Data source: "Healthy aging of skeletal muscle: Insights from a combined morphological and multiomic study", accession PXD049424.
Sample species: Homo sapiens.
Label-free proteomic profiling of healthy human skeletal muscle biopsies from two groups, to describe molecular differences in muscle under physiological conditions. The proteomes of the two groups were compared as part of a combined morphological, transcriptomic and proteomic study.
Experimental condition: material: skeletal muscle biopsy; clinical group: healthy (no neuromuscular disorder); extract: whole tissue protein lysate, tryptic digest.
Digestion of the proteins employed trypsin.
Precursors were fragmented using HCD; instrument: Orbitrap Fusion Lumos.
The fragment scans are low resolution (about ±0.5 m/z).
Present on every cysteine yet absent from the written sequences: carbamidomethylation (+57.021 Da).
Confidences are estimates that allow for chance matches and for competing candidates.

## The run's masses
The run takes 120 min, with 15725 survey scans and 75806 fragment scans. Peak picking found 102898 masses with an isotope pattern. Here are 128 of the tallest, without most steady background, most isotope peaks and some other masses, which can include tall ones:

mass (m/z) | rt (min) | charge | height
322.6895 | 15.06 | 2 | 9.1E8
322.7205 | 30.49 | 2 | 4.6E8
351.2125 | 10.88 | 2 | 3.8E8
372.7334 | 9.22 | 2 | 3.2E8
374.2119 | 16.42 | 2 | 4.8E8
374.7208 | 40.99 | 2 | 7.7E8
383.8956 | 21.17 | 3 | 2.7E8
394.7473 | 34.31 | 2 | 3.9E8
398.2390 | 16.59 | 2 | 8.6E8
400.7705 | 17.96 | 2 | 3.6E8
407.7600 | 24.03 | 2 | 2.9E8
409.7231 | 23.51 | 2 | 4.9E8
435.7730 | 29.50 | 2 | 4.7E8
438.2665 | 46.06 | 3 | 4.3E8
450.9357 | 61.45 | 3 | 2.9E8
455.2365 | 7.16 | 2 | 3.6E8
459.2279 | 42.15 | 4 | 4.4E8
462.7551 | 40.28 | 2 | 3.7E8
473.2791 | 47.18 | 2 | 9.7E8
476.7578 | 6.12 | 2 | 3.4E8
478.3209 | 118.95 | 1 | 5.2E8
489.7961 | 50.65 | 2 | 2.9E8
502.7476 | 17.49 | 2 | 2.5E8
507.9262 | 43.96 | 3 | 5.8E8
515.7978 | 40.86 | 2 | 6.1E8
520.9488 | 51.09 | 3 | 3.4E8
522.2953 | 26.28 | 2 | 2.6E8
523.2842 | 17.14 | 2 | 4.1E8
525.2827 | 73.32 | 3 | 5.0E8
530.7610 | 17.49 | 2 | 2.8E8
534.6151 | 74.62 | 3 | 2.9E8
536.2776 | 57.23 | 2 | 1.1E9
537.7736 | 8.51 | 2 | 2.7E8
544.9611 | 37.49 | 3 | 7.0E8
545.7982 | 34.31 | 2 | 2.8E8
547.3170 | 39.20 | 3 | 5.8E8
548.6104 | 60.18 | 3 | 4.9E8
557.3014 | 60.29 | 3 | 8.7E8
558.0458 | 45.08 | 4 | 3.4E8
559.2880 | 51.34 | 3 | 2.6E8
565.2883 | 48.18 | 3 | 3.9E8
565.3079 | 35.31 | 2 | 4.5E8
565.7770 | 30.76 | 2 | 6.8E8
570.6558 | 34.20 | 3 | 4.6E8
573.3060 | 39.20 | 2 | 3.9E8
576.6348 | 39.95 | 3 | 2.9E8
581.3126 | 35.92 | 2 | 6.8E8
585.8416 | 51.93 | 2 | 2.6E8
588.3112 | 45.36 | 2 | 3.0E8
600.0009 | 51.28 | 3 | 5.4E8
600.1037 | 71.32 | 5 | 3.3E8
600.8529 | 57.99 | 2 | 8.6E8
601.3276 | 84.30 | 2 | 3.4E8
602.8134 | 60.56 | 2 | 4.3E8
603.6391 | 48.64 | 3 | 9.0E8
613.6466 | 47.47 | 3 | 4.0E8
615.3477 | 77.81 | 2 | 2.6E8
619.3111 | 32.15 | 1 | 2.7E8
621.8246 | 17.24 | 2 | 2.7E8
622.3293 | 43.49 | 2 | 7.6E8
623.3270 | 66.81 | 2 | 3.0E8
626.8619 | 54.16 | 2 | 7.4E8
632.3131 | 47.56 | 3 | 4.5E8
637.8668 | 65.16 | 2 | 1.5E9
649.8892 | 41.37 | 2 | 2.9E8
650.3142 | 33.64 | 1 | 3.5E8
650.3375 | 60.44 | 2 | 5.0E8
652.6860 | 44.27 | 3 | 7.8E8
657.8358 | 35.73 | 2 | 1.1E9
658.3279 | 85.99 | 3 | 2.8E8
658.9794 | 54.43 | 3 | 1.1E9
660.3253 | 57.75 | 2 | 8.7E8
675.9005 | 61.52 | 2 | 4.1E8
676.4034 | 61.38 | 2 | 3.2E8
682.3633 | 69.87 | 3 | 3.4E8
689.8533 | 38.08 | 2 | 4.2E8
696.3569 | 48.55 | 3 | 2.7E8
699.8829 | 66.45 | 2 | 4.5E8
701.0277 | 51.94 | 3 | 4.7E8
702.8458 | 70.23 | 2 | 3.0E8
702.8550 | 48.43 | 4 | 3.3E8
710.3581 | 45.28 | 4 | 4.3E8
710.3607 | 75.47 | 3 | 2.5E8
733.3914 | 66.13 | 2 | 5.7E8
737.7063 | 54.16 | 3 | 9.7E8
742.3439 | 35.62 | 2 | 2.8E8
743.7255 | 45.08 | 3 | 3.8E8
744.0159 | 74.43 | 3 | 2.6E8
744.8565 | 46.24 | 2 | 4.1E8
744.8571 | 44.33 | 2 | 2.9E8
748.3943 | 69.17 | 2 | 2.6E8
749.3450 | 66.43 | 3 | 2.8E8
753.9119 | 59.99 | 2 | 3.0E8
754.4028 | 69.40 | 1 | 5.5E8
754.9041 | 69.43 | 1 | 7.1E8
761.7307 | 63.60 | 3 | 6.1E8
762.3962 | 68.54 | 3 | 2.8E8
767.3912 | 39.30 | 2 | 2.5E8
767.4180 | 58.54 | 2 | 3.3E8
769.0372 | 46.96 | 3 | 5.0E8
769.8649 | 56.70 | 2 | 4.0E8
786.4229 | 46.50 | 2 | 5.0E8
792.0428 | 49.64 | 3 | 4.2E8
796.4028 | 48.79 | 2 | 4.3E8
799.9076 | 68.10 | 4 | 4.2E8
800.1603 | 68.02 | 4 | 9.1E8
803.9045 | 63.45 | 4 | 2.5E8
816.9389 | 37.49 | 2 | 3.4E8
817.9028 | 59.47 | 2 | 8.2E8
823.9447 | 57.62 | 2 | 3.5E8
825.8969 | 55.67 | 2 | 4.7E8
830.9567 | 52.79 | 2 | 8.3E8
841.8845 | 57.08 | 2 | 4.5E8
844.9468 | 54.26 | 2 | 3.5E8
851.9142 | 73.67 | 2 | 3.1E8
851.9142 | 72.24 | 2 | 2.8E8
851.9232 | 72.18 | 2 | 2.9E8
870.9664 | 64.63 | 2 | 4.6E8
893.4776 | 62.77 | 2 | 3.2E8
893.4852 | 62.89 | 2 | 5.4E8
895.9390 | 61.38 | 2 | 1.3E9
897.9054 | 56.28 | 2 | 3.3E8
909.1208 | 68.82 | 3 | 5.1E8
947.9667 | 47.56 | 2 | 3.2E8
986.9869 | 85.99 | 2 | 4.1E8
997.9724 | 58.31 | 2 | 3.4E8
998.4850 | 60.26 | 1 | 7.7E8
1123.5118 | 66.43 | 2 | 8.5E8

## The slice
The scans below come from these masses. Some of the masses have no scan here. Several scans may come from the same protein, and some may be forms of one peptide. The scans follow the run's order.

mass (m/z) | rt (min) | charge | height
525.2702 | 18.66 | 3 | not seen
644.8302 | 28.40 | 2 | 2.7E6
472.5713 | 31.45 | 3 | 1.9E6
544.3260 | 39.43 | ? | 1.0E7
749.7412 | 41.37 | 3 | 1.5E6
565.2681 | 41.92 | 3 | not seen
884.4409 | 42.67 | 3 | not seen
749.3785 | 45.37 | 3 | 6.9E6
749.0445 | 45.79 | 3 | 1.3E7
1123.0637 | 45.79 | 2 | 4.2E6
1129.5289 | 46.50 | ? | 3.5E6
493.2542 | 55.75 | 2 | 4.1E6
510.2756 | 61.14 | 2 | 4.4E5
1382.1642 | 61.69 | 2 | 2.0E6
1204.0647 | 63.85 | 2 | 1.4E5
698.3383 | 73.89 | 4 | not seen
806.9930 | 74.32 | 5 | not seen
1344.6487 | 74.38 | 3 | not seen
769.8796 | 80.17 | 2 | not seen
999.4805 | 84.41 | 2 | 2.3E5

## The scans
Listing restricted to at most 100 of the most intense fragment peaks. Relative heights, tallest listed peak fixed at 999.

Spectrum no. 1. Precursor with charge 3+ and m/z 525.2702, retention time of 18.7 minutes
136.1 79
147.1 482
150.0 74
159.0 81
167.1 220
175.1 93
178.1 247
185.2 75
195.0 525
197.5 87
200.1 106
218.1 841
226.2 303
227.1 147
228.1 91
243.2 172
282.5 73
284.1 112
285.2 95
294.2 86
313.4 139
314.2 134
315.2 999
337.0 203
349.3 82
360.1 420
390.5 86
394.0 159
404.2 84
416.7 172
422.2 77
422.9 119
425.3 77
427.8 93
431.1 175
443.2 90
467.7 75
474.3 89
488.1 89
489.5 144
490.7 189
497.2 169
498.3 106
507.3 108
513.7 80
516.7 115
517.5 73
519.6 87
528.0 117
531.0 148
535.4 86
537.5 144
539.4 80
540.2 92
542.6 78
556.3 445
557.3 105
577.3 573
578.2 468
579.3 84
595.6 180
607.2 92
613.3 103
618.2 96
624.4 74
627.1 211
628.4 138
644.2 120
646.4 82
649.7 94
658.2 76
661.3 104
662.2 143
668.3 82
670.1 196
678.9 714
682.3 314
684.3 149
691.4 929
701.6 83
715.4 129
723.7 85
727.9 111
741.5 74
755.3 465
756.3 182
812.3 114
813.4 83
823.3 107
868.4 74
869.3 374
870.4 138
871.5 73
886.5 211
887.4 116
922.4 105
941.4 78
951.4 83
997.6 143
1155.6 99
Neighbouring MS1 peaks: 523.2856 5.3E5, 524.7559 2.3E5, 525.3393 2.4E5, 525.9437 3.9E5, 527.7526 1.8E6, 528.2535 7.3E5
Proposed peptide: (fo)-ERIEAQNKPFDAK (confidence 30%)
Protein: Myosin-1 (MYH1, P12882) (or a close relative), if the peptide is right
Assignments: 147.1 y1, 167.1 y3 2+, 200.1 y2-H2O, 218.1 y2, 474.3 y8 2+, 556.3 b4, 557.3 b4 M+1, 577.3 y5, 678.9 b11 2+, 755.3 b6, 756.3 b6 M+1, 869.3 b7, 870.4 b7 M+1

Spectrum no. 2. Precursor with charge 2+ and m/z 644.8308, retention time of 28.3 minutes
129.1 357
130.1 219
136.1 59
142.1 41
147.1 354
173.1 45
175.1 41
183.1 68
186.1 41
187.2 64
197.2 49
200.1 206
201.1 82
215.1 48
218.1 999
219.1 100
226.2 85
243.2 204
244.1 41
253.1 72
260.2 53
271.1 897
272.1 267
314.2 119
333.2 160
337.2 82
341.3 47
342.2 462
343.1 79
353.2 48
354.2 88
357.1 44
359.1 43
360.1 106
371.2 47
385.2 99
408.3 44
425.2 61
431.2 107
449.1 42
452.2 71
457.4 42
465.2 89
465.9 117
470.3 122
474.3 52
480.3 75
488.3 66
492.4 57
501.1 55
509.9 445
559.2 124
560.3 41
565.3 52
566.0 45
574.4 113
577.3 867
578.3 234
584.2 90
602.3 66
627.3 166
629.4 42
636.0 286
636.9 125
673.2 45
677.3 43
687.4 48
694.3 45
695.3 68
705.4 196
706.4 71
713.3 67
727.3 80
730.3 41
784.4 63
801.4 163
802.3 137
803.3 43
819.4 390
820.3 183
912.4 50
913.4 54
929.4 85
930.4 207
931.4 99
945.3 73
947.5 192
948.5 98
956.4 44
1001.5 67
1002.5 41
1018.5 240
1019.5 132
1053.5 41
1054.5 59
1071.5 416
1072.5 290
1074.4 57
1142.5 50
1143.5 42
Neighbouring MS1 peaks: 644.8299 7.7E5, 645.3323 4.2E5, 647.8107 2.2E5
Proposed peptide: (fo)-IEAQNKPFDAK (confidence 90%)
Protein: Myosin-1 (MYH1, P12882) (or a close relative)
Assignments: 129.1 y1-H2O, 142.1 b1, 147.1 y1, 200.1 y2-H2O, 218.1 y2, 243.2 a2, 253.1 b2-H2O, 271.1 b2, 314.2 a3, 333.2 y3, 342.2 b3, 353.2 y6 2+, 452.2 b4-H2O, 470.3 b4, 474.3 y8 2+, 480.3 y4, 509.9 y9 2+, 559.2 y5-H2O, 574.4 y10 2+, 577.3 y5, 578.3 y5 M+1, 584.2 b5, 636.0 parent-H2O 2+, 687.4 y6-H2O, 694.3 b6-H2O, 695.3 b6-NH3, 705.4 y6, 706.4 y6 M+1, 819.4 y7, 820.3 y7 M+1, 930.4 y8-NH3, 931.4 y8-NH3 M+1, 947.5 y8, 948.5 y8 M+1, 956.4 b8, 1001.5 y9-NH3, 1002.5 y9-NH3 M+1, 1018.5 y9, 1019.5 y9 M+1, 1053.5 b9-H2O, 1054.5 b9-NH3, 1071.5 b9, 1072.5 b9 M+1, 1142.5 b10, 1143.5 b10 M+1

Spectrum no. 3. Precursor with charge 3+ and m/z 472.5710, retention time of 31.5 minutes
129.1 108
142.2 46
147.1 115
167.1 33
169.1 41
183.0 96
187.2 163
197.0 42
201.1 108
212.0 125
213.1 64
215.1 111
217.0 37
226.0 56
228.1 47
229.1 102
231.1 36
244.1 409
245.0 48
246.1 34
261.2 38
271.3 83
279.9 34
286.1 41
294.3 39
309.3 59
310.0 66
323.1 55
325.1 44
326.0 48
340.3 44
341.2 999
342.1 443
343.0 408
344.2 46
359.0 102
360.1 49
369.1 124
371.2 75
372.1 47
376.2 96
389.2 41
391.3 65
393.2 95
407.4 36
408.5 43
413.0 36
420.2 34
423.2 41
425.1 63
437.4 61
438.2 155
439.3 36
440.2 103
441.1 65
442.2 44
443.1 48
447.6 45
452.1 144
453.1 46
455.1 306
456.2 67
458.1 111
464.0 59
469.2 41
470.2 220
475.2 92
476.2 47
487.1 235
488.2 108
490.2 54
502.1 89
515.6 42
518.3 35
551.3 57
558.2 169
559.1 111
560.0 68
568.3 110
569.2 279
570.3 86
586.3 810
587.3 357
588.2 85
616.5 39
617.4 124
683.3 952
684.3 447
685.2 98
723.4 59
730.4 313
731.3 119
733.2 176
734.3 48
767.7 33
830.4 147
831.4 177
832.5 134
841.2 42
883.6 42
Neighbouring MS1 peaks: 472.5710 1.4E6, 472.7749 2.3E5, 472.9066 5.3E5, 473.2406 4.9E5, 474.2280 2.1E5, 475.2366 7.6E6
Proposed peptide: KDDQVFPMNPPK (confidence 99%)
Protein: Myosin-1 (MYH1, P12882) (or a close relative)
Assignments: 147.1 y1, 244.1 y2 or b2, 323.1 y3-H2O, 341.2 y3, 359.0 b3, 455.1 y4, 456.2 y4 M+1, 487.1 b4, 558.2 a5, 568.3 y5-H2O or b5-H2O, 569.2 b5-NH3 or y5-NH3, 586.3 y5 or b5, 683.3 y6, 684.3 y6 M+1, 733.2 b6, 734.3 b6 M+1, 830.4 y7 or b7

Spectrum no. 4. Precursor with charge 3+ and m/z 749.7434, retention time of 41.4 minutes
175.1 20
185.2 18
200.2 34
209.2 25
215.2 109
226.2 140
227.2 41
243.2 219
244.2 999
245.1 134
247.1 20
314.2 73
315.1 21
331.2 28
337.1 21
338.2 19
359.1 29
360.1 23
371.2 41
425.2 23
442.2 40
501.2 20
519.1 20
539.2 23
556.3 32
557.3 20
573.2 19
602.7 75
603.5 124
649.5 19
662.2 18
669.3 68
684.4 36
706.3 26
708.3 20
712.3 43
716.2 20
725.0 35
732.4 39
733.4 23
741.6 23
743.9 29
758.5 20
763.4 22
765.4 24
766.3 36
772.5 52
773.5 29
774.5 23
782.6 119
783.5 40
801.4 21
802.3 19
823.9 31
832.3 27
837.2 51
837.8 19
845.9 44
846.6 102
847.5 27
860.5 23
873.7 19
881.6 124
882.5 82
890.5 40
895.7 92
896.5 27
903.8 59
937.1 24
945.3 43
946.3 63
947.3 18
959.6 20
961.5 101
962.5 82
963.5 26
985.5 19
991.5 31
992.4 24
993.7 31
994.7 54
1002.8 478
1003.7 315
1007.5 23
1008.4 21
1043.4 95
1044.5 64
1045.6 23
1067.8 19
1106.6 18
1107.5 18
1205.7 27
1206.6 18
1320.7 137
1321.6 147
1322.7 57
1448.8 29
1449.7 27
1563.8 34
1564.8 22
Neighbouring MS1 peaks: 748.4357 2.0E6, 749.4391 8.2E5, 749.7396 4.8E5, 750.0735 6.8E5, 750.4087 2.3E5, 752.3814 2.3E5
Proposed peptide: IEAQNKPFDAK(me)TSVFVVDPK (confidence 85%)
Protein: Myosin-1 (MYH1, P12882) (or a close relative)
Assignments: 215.2 a2, 226.2 y2-H2O, 243.2 b2, 244.2 y2, 314.2 b3, 359.1 y3, 425.2 b4-NH3, 442.2 b4, 556.3 b5, 684.4 b6, 772.5 b14 2+, 782.6 y14 2+, 846.6 y15 2+, 890.5 y8, 895.7 b16 2+, 903.8 y16 2+, 945.3 b17 2+, 991.5 y9, 992.4 y9 M+1, 1002.8 b18 2+ or y18 2+, 1043.4 b9, 1044.5 b9 M+1, 1563.8 y14, 1564.8 y14 M+1

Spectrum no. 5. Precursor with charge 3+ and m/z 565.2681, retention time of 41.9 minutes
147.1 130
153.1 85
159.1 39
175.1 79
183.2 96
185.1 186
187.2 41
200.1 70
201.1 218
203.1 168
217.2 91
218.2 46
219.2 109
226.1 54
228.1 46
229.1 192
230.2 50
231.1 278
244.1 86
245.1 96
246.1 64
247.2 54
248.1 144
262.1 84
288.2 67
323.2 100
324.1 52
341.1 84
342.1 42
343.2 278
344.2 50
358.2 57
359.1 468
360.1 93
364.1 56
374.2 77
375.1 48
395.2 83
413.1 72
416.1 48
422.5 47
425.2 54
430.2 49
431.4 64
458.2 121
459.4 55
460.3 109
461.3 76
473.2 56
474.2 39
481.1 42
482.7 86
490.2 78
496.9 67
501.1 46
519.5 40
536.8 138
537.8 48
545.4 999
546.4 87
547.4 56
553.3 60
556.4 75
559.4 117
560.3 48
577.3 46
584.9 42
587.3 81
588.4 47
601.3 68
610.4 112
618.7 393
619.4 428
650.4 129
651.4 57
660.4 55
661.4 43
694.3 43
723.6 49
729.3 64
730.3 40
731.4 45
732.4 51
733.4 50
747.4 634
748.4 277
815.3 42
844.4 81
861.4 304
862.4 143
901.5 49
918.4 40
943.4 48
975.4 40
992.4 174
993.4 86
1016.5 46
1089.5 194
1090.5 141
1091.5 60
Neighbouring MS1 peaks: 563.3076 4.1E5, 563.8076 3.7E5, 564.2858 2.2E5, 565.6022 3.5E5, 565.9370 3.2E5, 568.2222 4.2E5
Proposed peptide: DDQVFPMNPPKYDK (confidence 99%)
Protein: Myosin-1 (MYH1, P12882) (or a close relative)
Assignments: 147.1 y1, 203.1 a2, 231.1 b2, 244.1 y2-H2O, 245.1 y2-NH3, 262.1 y2, 341.1 b3-H2O, 359.1 b3, 360.1 b3 M+1, 425.2 y3, 431.4 y7 2+, 458.2 b4, 496.9 y8 2+, 545.4 y9 2+, 553.3 y4, 559.4 parent-H2O 3+, 587.3 b5-H2O, 618.7 y10 2+, 650.4 y5, 651.4 y5 M+1, 732.4 y12 2+, 747.4 y6, 748.4 y6 M+1, 815.3 b7-H2O, 861.4 y7, 862.4 y7 M+1, 992.4 y8, 993.4 y8 M+1, 1089.5 y9, 1090.5 y9 M+1

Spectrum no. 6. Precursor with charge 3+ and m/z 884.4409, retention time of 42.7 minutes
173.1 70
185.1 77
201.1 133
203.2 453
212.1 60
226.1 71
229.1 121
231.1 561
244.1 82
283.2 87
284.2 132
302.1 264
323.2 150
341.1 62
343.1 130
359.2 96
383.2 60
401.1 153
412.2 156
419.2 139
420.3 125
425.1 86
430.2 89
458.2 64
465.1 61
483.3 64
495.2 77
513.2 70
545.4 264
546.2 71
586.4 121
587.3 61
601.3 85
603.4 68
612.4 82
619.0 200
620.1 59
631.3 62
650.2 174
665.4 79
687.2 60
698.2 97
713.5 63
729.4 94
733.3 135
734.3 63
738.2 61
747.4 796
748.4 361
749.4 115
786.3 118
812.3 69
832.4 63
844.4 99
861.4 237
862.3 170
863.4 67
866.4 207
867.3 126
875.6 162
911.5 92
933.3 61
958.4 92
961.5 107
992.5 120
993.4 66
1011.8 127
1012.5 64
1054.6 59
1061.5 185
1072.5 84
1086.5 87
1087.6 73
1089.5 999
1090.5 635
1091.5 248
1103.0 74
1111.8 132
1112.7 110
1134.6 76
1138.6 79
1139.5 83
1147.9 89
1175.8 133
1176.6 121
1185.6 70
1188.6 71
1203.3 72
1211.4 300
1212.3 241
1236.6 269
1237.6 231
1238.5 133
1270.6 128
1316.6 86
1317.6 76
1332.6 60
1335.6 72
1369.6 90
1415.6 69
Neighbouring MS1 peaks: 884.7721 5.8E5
Relative to scan 5, the neutral mass is about 957.52 Da heavier. The peaks in common include that scan's y3, y5, y6, y7, y8, y9, y9 2+ and y10 2+. Shifted by that mass, divided by the ion's charge: that scan's b2 to 1188.6 (b12 here), b3 to 1316.6 (b13 here), b4 to 1415.6 (b14 here), y12 2+ to 1211.4 (y22 2+ here).
Proposed peptide: TEAGATVTVKDDQVFPMNPPKYDK (confidence 99%)
Protein: Myosin-1 (MYH1, P12882)
Assignments: 203.2 a2, 231.1 b2, 244.1 y2-H2O, 284.2 b3-H2O, 302.1 b3, 341.1 b4-H2O, 359.2 b4, 412.2 b5-H2O, 425.1 y3, 430.2 b5, 513.2 b6-H2O, 545.4 y9 2+, 619.0 y10 2+, 650.2 y5, 729.4 y6-H2O, 747.4 y6, 748.4 y6 M+1, 812.3 b9-H2O, 844.4 y7-NH3, 861.4 y7, 911.5 y15 2+, 958.4 b10, 992.5 y8, 993.4 y8 M+1, 1011.8 y17 2+, 1061.5 y18 2+, 1089.5 y9, 1090.5 y9 M+1, 1111.8 y19 2+, 1175.8 y21 2+, 1188.6 b12, 1211.4 y22 2+, 1236.6 y10, 1237.6 y10 M+1, 1316.6 b13, 1335.6 y11, 1415.6 b14

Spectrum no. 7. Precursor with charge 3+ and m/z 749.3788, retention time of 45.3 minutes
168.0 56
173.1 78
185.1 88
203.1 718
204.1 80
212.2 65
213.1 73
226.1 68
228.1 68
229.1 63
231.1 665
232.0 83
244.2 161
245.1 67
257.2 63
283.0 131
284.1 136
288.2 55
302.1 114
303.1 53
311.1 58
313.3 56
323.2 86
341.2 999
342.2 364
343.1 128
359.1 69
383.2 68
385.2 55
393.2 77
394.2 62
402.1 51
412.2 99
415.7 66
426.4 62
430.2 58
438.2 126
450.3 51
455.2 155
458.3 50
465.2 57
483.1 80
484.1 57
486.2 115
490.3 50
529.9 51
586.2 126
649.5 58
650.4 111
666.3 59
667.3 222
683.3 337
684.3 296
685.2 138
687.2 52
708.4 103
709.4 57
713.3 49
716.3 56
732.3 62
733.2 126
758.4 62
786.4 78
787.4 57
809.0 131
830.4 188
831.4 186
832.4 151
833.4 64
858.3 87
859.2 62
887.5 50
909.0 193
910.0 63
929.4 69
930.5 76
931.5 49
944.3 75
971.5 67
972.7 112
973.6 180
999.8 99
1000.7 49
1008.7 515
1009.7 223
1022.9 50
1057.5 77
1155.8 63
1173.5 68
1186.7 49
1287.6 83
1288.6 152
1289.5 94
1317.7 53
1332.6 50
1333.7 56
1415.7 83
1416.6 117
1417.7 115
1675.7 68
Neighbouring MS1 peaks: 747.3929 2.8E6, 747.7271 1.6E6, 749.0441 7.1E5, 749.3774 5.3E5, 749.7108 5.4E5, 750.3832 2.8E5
Relative to scan 6, this peptide measures about 405.19 Da lighter. The peaks in common include that scan's b2, b3, b4 and b5. Moved by the same mass, divided by the ion's charge: that scan's y17 2+ to 809.0 (y14 2+ here), y19 2+ to 909.0 (y16 2+ here), y21 2+ to 972.7 (y18 2+ here), y22 2+ to 1008.7 (y19 2+ here).
Proposed peptide: TEAGATVTVKDDQ(deam)VFPMNPPK (confidence 80%)
Protein: Myosin-1 (MYH1, P12882), if the peptide is right
Assignments: 203.1 a2, 213.1 b2-H2O, 228.1 y4 2+, 231.1 b2, 244.2 y2, 284.1 b3-H2O, 302.1 b3, 323.2 y3-H2O, 341.2 y3, 359.1 b4, 412.2 b5-H2O, 430.2 b5, 438.2 y4-NH3, 455.2 y4, 529.9 y9 2+, 586.2 y5, 650.4 b13-H2O 2+, 666.3 y6-NH3, 683.3 y6, 713.3 b8-H2O, 758.4 y13 2+, 809.0 y14 2+, 830.4 y7 or b9, 858.3 y15 2+, 909.0 y16 2+, 929.4 y8, 972.7 y18 2+, 1008.7 y19 2+, 1173.5 y10, 1288.6 y11, 1289.5 y11 M+1, 1317.7 b13, 1416.6 y12 or b14

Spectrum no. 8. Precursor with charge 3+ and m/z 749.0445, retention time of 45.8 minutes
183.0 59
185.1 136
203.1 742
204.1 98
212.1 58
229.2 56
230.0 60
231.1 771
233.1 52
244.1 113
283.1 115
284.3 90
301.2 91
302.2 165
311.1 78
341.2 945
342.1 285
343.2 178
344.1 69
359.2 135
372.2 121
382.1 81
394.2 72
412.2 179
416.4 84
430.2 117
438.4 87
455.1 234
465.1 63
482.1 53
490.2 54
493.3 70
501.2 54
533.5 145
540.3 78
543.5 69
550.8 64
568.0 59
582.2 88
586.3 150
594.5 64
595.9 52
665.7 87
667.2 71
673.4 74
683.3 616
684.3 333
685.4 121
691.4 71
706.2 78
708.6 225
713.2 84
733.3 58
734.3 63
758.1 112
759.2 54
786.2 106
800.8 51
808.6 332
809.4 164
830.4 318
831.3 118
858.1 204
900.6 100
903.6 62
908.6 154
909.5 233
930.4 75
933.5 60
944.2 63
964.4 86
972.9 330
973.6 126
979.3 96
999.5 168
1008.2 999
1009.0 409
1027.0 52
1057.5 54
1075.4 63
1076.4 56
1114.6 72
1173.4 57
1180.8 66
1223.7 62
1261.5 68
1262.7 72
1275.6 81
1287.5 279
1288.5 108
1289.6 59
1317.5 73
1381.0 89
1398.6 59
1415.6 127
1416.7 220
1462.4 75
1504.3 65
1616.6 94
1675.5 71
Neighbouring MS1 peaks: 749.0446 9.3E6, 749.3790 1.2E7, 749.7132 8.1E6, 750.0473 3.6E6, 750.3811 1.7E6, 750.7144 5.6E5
Against scan 6, the neutral mass is about 406.19 Da lighter. Recurring here: that scan's b2, b3, b4 and b5. Shifted by that mass: scan 6's y5 to 244.1 (y2 here), y6 to 341.2 (y3 here), y7 to 455.1 (y4 here), y8 to 586.3 (y5 here), y9 to 683.3 (y6 here).
Proposed peptide: TEAGATVTVKDDQVFPMNPPK (confidence 99%)
Protein: Myosin-1 (MYH1, P12882)
Assignments: 203.1 a2, 231.1 b2, 244.1 y2, 302.2 b3, 341.2 y3, 359.2 b4, 412.2 b5-H2O, 430.2 b5, 455.1 y4, 586.3 y5, 683.3 y6, 684.3 y6 M+1, 708.6 y12 2+ or b14 2+, 713.2 b8-H2O, 758.1 y13 2+, 808.6 y14 2+, 830.4 y7 or b9, 858.1 y15 2+, 908.6 y16 2+, 972.9 y18 2+, 999.5 y19-NH3 2+ or y19-H2O 2+, 1008.2 y19 2+, 1057.5 y9, 1287.5 y11, 1288.5 y11 M+1, 1415.6 y12 or b14

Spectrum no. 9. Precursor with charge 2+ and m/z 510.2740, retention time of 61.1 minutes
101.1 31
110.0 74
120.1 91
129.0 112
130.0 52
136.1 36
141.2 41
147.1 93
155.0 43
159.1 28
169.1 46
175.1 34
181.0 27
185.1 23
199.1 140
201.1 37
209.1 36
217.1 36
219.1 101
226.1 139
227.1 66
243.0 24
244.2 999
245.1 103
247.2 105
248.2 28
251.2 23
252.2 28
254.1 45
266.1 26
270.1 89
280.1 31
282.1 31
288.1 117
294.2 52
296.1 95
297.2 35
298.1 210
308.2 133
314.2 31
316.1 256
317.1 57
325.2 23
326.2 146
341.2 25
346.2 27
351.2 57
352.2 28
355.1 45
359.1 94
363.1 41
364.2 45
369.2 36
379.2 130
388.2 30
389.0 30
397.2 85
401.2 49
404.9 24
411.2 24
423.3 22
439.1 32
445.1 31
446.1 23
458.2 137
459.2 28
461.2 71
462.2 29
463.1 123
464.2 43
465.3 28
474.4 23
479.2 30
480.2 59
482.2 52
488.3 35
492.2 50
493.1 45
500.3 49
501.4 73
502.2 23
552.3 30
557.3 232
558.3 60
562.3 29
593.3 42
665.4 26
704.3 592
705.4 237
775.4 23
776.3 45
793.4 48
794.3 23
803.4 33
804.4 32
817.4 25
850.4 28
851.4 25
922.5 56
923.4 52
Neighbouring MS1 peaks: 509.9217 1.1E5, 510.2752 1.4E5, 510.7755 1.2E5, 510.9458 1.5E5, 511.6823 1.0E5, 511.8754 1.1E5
Proposed peptide: (fo)-TSVFVVDPK (confidence 85%)
Protein: Myosin-1 (MYH1, P12882) (or a close relative)
Assignments: 120.1 immonium F, 129.0 y1-H2O, 147.1 y1, 199.1 b2-H2O, 217.1 b2, 226.1 y2-H2O, 244.2 y2, 288.1 a3, 298.1 b3-H2O, 316.1 b3, 341.2 y3-H2O, 359.1 y3, 458.2 y4, 459.2 y4 M+1, 463.1 b4, 464.2 b4 M+1, 557.3 y5, 558.3 y5 M+1, 562.3 b5, 704.3 y6, 705.4 y6 M+1, 776.3 b7, 803.4 y7

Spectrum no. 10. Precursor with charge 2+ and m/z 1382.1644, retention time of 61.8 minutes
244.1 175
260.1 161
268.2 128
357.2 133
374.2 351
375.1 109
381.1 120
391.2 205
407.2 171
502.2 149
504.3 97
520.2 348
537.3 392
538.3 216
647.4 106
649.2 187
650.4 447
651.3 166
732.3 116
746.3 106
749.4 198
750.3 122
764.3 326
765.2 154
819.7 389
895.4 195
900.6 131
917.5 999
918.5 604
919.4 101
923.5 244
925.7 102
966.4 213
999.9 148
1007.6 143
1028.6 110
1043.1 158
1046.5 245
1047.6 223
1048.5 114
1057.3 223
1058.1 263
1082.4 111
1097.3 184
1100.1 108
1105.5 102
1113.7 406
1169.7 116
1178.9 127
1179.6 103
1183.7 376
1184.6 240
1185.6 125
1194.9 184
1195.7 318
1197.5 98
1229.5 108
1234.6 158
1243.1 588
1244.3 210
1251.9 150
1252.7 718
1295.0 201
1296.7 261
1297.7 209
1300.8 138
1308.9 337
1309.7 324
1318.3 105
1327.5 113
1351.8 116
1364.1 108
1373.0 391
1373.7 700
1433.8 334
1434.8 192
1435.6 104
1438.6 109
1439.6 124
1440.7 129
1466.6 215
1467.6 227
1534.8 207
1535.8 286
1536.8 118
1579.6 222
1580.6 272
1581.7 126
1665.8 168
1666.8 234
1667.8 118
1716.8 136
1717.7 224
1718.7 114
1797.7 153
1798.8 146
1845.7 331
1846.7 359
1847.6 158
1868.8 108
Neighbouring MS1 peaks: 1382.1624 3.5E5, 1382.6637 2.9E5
Proposed peptide: unknown

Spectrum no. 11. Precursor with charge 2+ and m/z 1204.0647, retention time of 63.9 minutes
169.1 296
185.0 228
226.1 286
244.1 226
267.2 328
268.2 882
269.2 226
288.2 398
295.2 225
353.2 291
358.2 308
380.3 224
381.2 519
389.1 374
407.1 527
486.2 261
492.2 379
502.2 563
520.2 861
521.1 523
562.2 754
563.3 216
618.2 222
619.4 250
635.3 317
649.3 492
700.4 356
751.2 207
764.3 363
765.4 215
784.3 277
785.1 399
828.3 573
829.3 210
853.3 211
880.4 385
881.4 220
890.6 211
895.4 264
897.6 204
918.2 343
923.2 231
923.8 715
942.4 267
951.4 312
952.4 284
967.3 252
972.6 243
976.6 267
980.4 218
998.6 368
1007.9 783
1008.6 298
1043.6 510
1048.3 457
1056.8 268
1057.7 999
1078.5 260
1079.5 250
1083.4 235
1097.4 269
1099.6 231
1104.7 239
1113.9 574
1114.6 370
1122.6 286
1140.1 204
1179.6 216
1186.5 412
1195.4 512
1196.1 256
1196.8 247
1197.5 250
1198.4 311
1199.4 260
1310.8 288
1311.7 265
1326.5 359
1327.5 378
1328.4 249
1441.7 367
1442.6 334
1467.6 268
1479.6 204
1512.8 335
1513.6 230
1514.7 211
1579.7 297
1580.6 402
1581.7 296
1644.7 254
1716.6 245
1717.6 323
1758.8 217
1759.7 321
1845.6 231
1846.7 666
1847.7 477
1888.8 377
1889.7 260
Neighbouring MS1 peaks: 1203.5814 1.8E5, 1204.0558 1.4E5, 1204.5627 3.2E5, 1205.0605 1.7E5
Proposed peptide: YDKIEDMAMMTHLHEPAVLY (confidence 99%)
Protein: Myosin-1 (MYH1, P12882) (or a close relative)
Assignments: 295.2 y2, 389.1 b3-H2O, 407.1 b3, 492.2 a4, 502.2 b4-H2O, 520.2 b4, 562.2 y5, 563.3 y5 M+1, 649.3 b5, 764.3 b6, 765.4 b6 M+1, 828.3 y7, 829.3 y7 M+1, 880.4 y15 2+, 895.4 b7, 1078.5 y9, 1097.4 b9, 1122.6 y19 2+, 1179.6 y10, 1195.4 parent-H2O 2+, 1310.8 y11, 1311.7 y11 M+1, 1441.7 y12, 1442.6 y12 M+1, 1512.8 y13, 1513.6 y13 M+1, 1579.7 b13, 1716.6 b14, 1717.6 b14 M+1, 1758.8 y15, 1845.6 b15

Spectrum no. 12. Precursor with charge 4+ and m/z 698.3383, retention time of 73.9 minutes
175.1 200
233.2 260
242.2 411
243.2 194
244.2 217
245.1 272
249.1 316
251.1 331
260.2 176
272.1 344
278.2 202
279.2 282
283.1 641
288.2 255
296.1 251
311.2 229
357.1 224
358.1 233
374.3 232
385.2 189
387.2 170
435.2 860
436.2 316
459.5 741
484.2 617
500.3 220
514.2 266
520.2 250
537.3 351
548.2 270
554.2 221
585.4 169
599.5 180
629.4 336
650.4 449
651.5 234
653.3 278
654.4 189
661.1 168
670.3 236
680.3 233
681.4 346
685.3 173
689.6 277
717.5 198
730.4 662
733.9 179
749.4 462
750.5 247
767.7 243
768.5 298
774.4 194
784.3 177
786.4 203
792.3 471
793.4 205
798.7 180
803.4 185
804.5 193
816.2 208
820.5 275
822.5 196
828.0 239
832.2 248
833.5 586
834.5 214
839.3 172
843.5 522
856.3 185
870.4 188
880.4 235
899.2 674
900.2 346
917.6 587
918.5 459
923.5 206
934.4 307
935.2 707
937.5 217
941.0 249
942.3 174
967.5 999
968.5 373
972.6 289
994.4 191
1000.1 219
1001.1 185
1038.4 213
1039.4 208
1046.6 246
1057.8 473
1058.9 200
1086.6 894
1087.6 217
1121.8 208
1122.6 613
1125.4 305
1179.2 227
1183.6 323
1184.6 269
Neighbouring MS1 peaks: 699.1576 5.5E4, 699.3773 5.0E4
Proposed peptide: (fo)-YDKIEDMAMMTHLHEPAVLYNLK (confidence 50%); alternatively YDK(fo)IEDMAMMTHLHEPAVLYNLK (confidence 25%)
Protein: Myosin-1 (MYH1, P12882) (or a close relative), if the peptide is right
Assignments for the first candidate: 242.2 y2-H2O, 260.2 y2, 279.2 a2, 374.3 y3, 435.2 b3, 436.2 b3 M+1, 459.5 y8 2+, 520.2 y4-NH3 or a4, 537.3 y4, 548.2 b4, 650.4 y5, 651.5 y5 M+1, 681.4 b17 3+, 717.5 y12 2+, 749.4 y6, 750.5 y6 M+1, 792.3 b6, 793.4 b6 M+1, 804.5 b13 2+, 820.5 y7, 833.5 y14 2+, 899.2 y15 2+, 917.6 y8, 923.5 b7, 934.4 y16 2+, 937.5 b15 2+, 994.4 b8, 1000.1 y17 2+, 1046.6 y9, 1057.8 y18 2+, 1125.4 b9, 1183.6 y10, 1184.6 y10 M+1

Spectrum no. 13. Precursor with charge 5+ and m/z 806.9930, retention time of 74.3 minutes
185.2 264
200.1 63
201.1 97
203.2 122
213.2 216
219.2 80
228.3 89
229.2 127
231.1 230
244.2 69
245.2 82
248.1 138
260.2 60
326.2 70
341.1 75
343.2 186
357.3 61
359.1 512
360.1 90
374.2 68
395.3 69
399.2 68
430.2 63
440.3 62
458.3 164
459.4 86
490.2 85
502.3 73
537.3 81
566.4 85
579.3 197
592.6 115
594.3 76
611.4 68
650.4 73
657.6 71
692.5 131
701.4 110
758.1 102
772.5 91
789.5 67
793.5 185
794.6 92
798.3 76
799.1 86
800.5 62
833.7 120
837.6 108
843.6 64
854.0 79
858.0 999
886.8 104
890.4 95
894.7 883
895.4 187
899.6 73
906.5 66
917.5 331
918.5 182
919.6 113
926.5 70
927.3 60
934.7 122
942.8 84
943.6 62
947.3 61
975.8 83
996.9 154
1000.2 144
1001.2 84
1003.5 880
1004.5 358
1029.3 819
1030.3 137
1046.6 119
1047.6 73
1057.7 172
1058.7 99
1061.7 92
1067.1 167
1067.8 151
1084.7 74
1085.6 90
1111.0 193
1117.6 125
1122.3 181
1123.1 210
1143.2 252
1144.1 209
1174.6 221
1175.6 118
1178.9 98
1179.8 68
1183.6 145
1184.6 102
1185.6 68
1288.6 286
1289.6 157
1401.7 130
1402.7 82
Against scan 5, this peptide measures about 2337.15 Da heavier. The peaks in common include that scan's b2, b3 and b4.
Proposed peptide: DDQVFPMNPPKYDKIEDMAMMTHLHEPAVLYNLK (confidence 99%)
Protein: Myosin-1 (MYH1, P12882) (or a close relative)
Assignments: 203.2 a2, 231.1 b2, 260.2 y2, 341.1 b3-H2O, 357.3 y3-NH3, 359.1 b3, 360.1 b3 M+1, 374.2 y3, 430.2 a4, 440.3 b4-H2O, 458.3 b4, 537.3 y4, 592.6 y10 2+, 650.4 y5, 917.5 y8, 918.5 y8 M+1, 934.7 y16 2+, 947.3 b8, 996.9 y25 3+, 1000.2 y17 2+, 1029.3 y26 3+, 1046.6 y9, 1047.6 y9 M+1, 1057.7 y18 2+, 1067.1 y27 3+, 1122.3 y19 2+, 1143.2 y29 3+, 1178.9 y20 2+, 1183.6 y10 or b20 2+

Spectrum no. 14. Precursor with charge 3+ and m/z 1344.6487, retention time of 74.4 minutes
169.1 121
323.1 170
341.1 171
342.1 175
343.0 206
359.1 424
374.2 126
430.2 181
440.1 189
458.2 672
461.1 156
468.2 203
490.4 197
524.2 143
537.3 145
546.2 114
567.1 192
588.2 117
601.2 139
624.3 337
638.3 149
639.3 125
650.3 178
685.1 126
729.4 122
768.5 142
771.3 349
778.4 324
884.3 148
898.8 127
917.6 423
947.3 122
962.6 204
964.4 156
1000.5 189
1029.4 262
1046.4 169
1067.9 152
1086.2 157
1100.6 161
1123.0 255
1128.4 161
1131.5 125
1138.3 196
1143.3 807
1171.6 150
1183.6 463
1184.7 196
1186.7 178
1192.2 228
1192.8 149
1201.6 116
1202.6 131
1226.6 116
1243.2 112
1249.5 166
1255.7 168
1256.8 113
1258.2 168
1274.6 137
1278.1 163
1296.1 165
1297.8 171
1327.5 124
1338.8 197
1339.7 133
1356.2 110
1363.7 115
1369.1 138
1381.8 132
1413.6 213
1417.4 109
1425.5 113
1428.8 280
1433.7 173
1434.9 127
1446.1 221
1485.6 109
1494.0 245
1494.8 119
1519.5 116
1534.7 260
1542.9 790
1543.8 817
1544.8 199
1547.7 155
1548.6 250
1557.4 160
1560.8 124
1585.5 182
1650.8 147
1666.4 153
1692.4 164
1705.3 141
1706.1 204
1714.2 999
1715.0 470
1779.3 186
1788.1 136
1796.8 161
Proposed peptide: DDQVFPMNPPKYDKIEDMAMMTHLHEPAVLYNLK isolated at M+1 (confidence 98%)
Protein: Myosin-1 (MYH1, P12882) (or a close relative)
Assignments: 341.1 b3-H2O, 342.1 b3-NH3, 359.1 b3, 374.2 y3, 430.2 a4, 440.1 b4-H2O, 458.2 b4, 537.3 y4, 588.2 b5-NH3, 650.3 y5, 917.6 y8, 947.3 b8, 964.4 y24 3+, 1000.5 y17 2+, 1046.4 y9, 1143.3 y29 3+, 1183.6 y10, 1184.7 y10 M+1, 1192.2 y30 3+, 1249.5 b21 2+, 1381.8 y23 2+, 1433.7 y12, 1434.9 y12 M+1, 1542.9 y26 2+, 1547.7 b13, 1548.6 b26-H2O 2+, 1714.2 y29 2+, 1796.8 y15

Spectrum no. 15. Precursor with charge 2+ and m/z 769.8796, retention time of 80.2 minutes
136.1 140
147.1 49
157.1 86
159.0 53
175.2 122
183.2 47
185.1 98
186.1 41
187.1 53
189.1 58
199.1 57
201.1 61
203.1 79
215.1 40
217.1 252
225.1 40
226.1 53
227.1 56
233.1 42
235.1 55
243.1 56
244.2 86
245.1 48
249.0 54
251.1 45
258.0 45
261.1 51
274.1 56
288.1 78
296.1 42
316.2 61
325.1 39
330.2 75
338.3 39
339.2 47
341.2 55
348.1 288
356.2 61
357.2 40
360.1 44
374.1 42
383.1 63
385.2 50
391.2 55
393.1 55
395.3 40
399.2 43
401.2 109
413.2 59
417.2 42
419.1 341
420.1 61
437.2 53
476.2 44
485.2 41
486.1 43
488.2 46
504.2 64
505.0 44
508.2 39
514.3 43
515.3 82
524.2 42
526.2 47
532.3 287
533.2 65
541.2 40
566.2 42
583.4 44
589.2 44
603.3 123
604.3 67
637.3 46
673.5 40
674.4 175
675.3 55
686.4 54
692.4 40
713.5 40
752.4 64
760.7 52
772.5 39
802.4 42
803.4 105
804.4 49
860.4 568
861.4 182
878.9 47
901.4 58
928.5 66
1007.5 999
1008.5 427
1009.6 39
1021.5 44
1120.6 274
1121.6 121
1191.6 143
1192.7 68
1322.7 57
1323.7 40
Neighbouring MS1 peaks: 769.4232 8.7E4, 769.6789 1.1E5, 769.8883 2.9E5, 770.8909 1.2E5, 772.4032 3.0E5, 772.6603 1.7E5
Proposed peptide: SEMAIFGEAAPFLR (confidence 90%)
Protein: Myosin-1 (MYH1, P12882) (or a close relative)
Assignments: 157.1 y1-H2O, 175.2 y1, 189.1 a2, 199.1 b2-H2O, 217.1 b2, 288.1 y2, 330.2 b3-H2O, 348.1 b3, 391.2 a4, 401.2 b4-H2O, 419.1 b4, 420.1 b4 M+1, 515.3 y4-NH3, 532.3 b5 or y4, 603.3 y5, 674.4 y6, 675.3 y6 M+1, 803.4 y7, 804.4 y7 M+1, 860.4 y8, 861.4 y8 M+1, 1007.5 y9, 1008.5 y9 M+1, 1120.6 y10, 1121.6 y10 M+1, 1191.6 y11, 1192.7 y11 M+1, 1322.7 y12, 1323.7 y12 M+1

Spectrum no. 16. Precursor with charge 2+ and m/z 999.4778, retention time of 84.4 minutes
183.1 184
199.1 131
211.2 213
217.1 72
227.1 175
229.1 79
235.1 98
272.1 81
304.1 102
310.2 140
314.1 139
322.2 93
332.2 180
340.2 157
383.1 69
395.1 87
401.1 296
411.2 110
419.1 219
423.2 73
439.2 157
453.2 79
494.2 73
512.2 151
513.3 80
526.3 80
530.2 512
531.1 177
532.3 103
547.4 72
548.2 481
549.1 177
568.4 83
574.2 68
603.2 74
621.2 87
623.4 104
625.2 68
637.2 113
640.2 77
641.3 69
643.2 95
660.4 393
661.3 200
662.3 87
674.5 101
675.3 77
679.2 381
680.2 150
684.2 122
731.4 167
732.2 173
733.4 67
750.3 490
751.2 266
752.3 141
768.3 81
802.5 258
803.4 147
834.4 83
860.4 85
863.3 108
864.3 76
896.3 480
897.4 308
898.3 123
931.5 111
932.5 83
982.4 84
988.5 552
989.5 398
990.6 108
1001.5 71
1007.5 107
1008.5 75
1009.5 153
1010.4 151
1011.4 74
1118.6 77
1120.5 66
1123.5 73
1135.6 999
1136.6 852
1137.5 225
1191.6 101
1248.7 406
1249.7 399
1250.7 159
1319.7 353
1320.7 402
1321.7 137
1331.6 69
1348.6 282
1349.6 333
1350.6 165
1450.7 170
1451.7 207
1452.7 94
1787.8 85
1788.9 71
Proposed peptide: (ac)-SSDSEMAIFGEAAPFLRK (confidence 90%)
Protein: Myosin-1 (MYH1, P12882) (or a close relative)
Assignments: 199.1 b2-H2O, 217.1 b2, 304.1 a3, 314.1 b3-H2O, 332.2 b3, 401.1 b4-H2O, 419.1 b4, 530.2 b5-H2O, 531.1 b5-H2O M+1, 548.2 b5, 549.1 b5 M+1, 568.4 y10 2+, 660.4 y5, 661.3 y5 M+1, 679.2 b6, 680.2 b6 M+1, 731.4 y6, 732.2 b7-H2O, 733.4 b7-H2O M+1, 750.3 b7, 751.2 b7 M+1, 802.5 y7, 803.4 y7 M+1, 863.3 b8, 864.3 b8 M+1, 931.5 y8, 932.5 y8 M+1, 982.4 a9, 988.5 y9, 989.5 y9 M+1, 1010.4 b9, 1011.4 b9 M+1, 1118.6 y10-NH3, 1135.6 y10, 1136.6 y10 M+1, 1248.7 y11, 1249.7 y11 M+1, 1319.7 y12, 1450.7 y13

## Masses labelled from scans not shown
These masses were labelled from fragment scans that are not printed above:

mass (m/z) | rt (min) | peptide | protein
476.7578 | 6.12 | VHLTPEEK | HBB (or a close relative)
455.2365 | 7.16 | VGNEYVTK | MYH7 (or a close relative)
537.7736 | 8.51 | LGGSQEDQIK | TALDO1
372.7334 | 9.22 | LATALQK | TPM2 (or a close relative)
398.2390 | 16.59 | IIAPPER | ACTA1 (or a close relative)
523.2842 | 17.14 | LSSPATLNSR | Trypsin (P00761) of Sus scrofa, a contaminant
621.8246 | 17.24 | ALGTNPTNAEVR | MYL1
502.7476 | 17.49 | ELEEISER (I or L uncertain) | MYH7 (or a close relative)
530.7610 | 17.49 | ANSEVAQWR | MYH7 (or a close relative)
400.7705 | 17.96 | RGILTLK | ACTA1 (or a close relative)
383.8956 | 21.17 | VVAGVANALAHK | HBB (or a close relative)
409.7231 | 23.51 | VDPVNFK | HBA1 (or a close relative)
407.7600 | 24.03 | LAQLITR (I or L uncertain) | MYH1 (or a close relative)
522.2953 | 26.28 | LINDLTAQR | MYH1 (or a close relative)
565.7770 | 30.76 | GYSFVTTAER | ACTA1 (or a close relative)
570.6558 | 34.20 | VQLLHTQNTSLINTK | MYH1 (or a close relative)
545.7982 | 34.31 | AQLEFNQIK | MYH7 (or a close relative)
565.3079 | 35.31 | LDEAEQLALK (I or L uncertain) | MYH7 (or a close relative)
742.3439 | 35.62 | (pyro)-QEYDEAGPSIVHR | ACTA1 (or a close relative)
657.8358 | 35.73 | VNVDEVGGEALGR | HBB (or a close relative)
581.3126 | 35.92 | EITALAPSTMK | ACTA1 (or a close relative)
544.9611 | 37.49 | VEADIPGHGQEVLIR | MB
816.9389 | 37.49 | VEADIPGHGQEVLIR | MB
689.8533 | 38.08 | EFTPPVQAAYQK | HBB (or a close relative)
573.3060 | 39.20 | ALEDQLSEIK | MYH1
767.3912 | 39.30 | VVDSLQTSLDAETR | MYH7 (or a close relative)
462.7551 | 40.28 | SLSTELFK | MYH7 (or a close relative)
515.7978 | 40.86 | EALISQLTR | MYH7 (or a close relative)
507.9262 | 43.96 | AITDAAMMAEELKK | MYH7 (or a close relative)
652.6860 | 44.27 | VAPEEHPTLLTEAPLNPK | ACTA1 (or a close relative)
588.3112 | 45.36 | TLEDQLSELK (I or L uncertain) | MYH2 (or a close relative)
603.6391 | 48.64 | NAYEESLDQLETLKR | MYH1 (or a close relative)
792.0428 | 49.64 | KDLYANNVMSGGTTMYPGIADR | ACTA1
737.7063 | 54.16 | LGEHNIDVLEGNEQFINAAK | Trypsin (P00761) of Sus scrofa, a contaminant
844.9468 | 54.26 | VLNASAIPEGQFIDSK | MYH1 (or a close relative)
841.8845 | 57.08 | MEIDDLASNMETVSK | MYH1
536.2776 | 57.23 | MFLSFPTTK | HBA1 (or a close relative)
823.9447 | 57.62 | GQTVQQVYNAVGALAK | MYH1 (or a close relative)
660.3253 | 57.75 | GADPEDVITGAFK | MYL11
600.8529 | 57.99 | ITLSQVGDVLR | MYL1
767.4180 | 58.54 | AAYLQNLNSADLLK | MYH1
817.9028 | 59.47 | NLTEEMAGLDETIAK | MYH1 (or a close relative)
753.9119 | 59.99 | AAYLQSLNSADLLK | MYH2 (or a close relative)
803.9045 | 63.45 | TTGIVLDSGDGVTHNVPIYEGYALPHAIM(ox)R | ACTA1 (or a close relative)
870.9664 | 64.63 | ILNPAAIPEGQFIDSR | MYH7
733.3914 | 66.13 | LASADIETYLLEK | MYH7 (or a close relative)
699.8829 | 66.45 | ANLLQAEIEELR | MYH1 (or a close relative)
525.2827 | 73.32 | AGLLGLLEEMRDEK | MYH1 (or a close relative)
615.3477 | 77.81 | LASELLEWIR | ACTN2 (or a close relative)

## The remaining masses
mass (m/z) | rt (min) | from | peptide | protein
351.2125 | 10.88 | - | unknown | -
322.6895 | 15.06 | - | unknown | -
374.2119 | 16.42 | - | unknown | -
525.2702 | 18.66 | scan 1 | (fo)-ERIEAQNKPFDAK (only a guess) | MYH1 (or a close relative), if the peptide is right
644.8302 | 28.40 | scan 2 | (fo)-IEAQNKPFDAK | MYH1 (or a close relative)
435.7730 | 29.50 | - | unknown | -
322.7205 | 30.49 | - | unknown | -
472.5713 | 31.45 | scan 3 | KDDQVFPMNPPK | MYH1 (or a close relative)
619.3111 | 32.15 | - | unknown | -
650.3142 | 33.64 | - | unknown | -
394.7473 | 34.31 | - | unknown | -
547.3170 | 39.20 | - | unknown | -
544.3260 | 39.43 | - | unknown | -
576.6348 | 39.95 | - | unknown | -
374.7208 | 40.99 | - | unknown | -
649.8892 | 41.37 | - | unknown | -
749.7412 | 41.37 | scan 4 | IEAQNKPFDAK(me)TSVFVVDPK | MYH1 (or a close relative)
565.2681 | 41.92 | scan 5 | DDQVFPMNPPKYDK | MYH1 (or a close relative)
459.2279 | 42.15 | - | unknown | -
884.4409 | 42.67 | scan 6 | TEAGATVTVKDDQVFPMNPPKYDK | MYH1
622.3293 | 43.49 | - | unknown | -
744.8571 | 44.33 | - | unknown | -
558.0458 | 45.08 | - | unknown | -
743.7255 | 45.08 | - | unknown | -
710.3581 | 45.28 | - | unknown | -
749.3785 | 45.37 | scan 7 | TEAGATVTVKDDQ(deam)VFPMNPPK (uncertain) | MYH1, if the peptide is right
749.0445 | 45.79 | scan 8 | TEAGATVTVKDDQVFPMNPPK | MYH1
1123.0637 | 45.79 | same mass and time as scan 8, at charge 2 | TEAGATVTVKDDQVFPMNPPK | MYH1
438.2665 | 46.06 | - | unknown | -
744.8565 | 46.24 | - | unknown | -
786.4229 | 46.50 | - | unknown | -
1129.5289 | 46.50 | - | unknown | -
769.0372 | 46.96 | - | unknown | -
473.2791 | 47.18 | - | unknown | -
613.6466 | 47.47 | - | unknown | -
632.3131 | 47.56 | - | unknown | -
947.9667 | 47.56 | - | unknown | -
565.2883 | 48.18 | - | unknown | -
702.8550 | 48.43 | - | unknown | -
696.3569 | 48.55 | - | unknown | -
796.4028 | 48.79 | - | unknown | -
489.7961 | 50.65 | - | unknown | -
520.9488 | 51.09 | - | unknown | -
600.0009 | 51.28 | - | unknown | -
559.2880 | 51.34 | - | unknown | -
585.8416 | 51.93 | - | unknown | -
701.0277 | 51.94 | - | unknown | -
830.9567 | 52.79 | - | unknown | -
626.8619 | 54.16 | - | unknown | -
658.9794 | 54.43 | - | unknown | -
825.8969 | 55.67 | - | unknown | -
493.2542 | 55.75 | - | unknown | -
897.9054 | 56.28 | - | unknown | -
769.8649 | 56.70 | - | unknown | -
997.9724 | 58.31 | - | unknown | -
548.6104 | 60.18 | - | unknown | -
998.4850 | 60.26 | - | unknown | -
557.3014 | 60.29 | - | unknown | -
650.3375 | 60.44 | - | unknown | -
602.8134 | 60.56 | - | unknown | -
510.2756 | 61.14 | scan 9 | (fo)-TSVFVVDPK | MYH1 (or a close relative)
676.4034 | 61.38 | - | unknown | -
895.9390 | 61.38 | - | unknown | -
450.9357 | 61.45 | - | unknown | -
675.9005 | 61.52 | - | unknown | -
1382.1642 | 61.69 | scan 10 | unknown | -
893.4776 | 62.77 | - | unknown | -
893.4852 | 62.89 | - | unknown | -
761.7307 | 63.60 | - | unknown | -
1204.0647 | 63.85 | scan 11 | YDKIEDMAMMTHLHEPAVLY | MYH1 (or a close relative)
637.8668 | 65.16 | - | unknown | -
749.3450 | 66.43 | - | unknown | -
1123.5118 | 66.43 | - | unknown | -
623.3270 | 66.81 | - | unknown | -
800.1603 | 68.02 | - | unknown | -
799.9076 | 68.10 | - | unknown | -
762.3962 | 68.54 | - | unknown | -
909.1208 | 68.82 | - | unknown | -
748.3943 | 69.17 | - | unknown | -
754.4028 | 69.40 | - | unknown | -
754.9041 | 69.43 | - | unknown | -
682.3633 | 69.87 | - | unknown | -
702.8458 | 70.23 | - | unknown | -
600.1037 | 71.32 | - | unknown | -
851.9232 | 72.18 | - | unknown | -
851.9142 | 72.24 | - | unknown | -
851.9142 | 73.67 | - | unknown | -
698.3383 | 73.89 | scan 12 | (fo)-YDKIEDMAMMTHLHEPAVLYNLK (uncertain) | MYH1 (or a close relative), if the peptide is right
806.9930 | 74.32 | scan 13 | DDQVFPMNPPKYDKIEDMAMMTHLHEPAVLYNLK | MYH1 (or a close relative)
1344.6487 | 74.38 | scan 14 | DDQVFPMNPPKYDKIEDMAMMTHLHEPAVLYNLK isolated at M+1 | MYH1 (or a close relative)
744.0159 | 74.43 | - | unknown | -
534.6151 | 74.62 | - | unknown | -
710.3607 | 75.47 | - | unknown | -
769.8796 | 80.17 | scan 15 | SEMAIFGEAAPFLR | MYH1 (or a close relative)
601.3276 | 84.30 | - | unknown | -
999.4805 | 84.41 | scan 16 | (ac)-SSDSEMAIFGEAAPFLRK | MYH1 (or a close relative)
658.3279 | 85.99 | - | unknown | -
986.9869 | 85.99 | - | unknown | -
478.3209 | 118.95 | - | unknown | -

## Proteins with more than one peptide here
- Scans 2, 3, 4, 5, 6, 8, 9, 11, 13, 14, 15 and 16: 11 peptides of Myosin-1 (MYH1, P12882). These scans cover residues 2-19, 25-44 and 64-107 of its 1939 residues. 9 of the peptides could also come from a close relative. Scans 1, 7 and 12 may belong here too.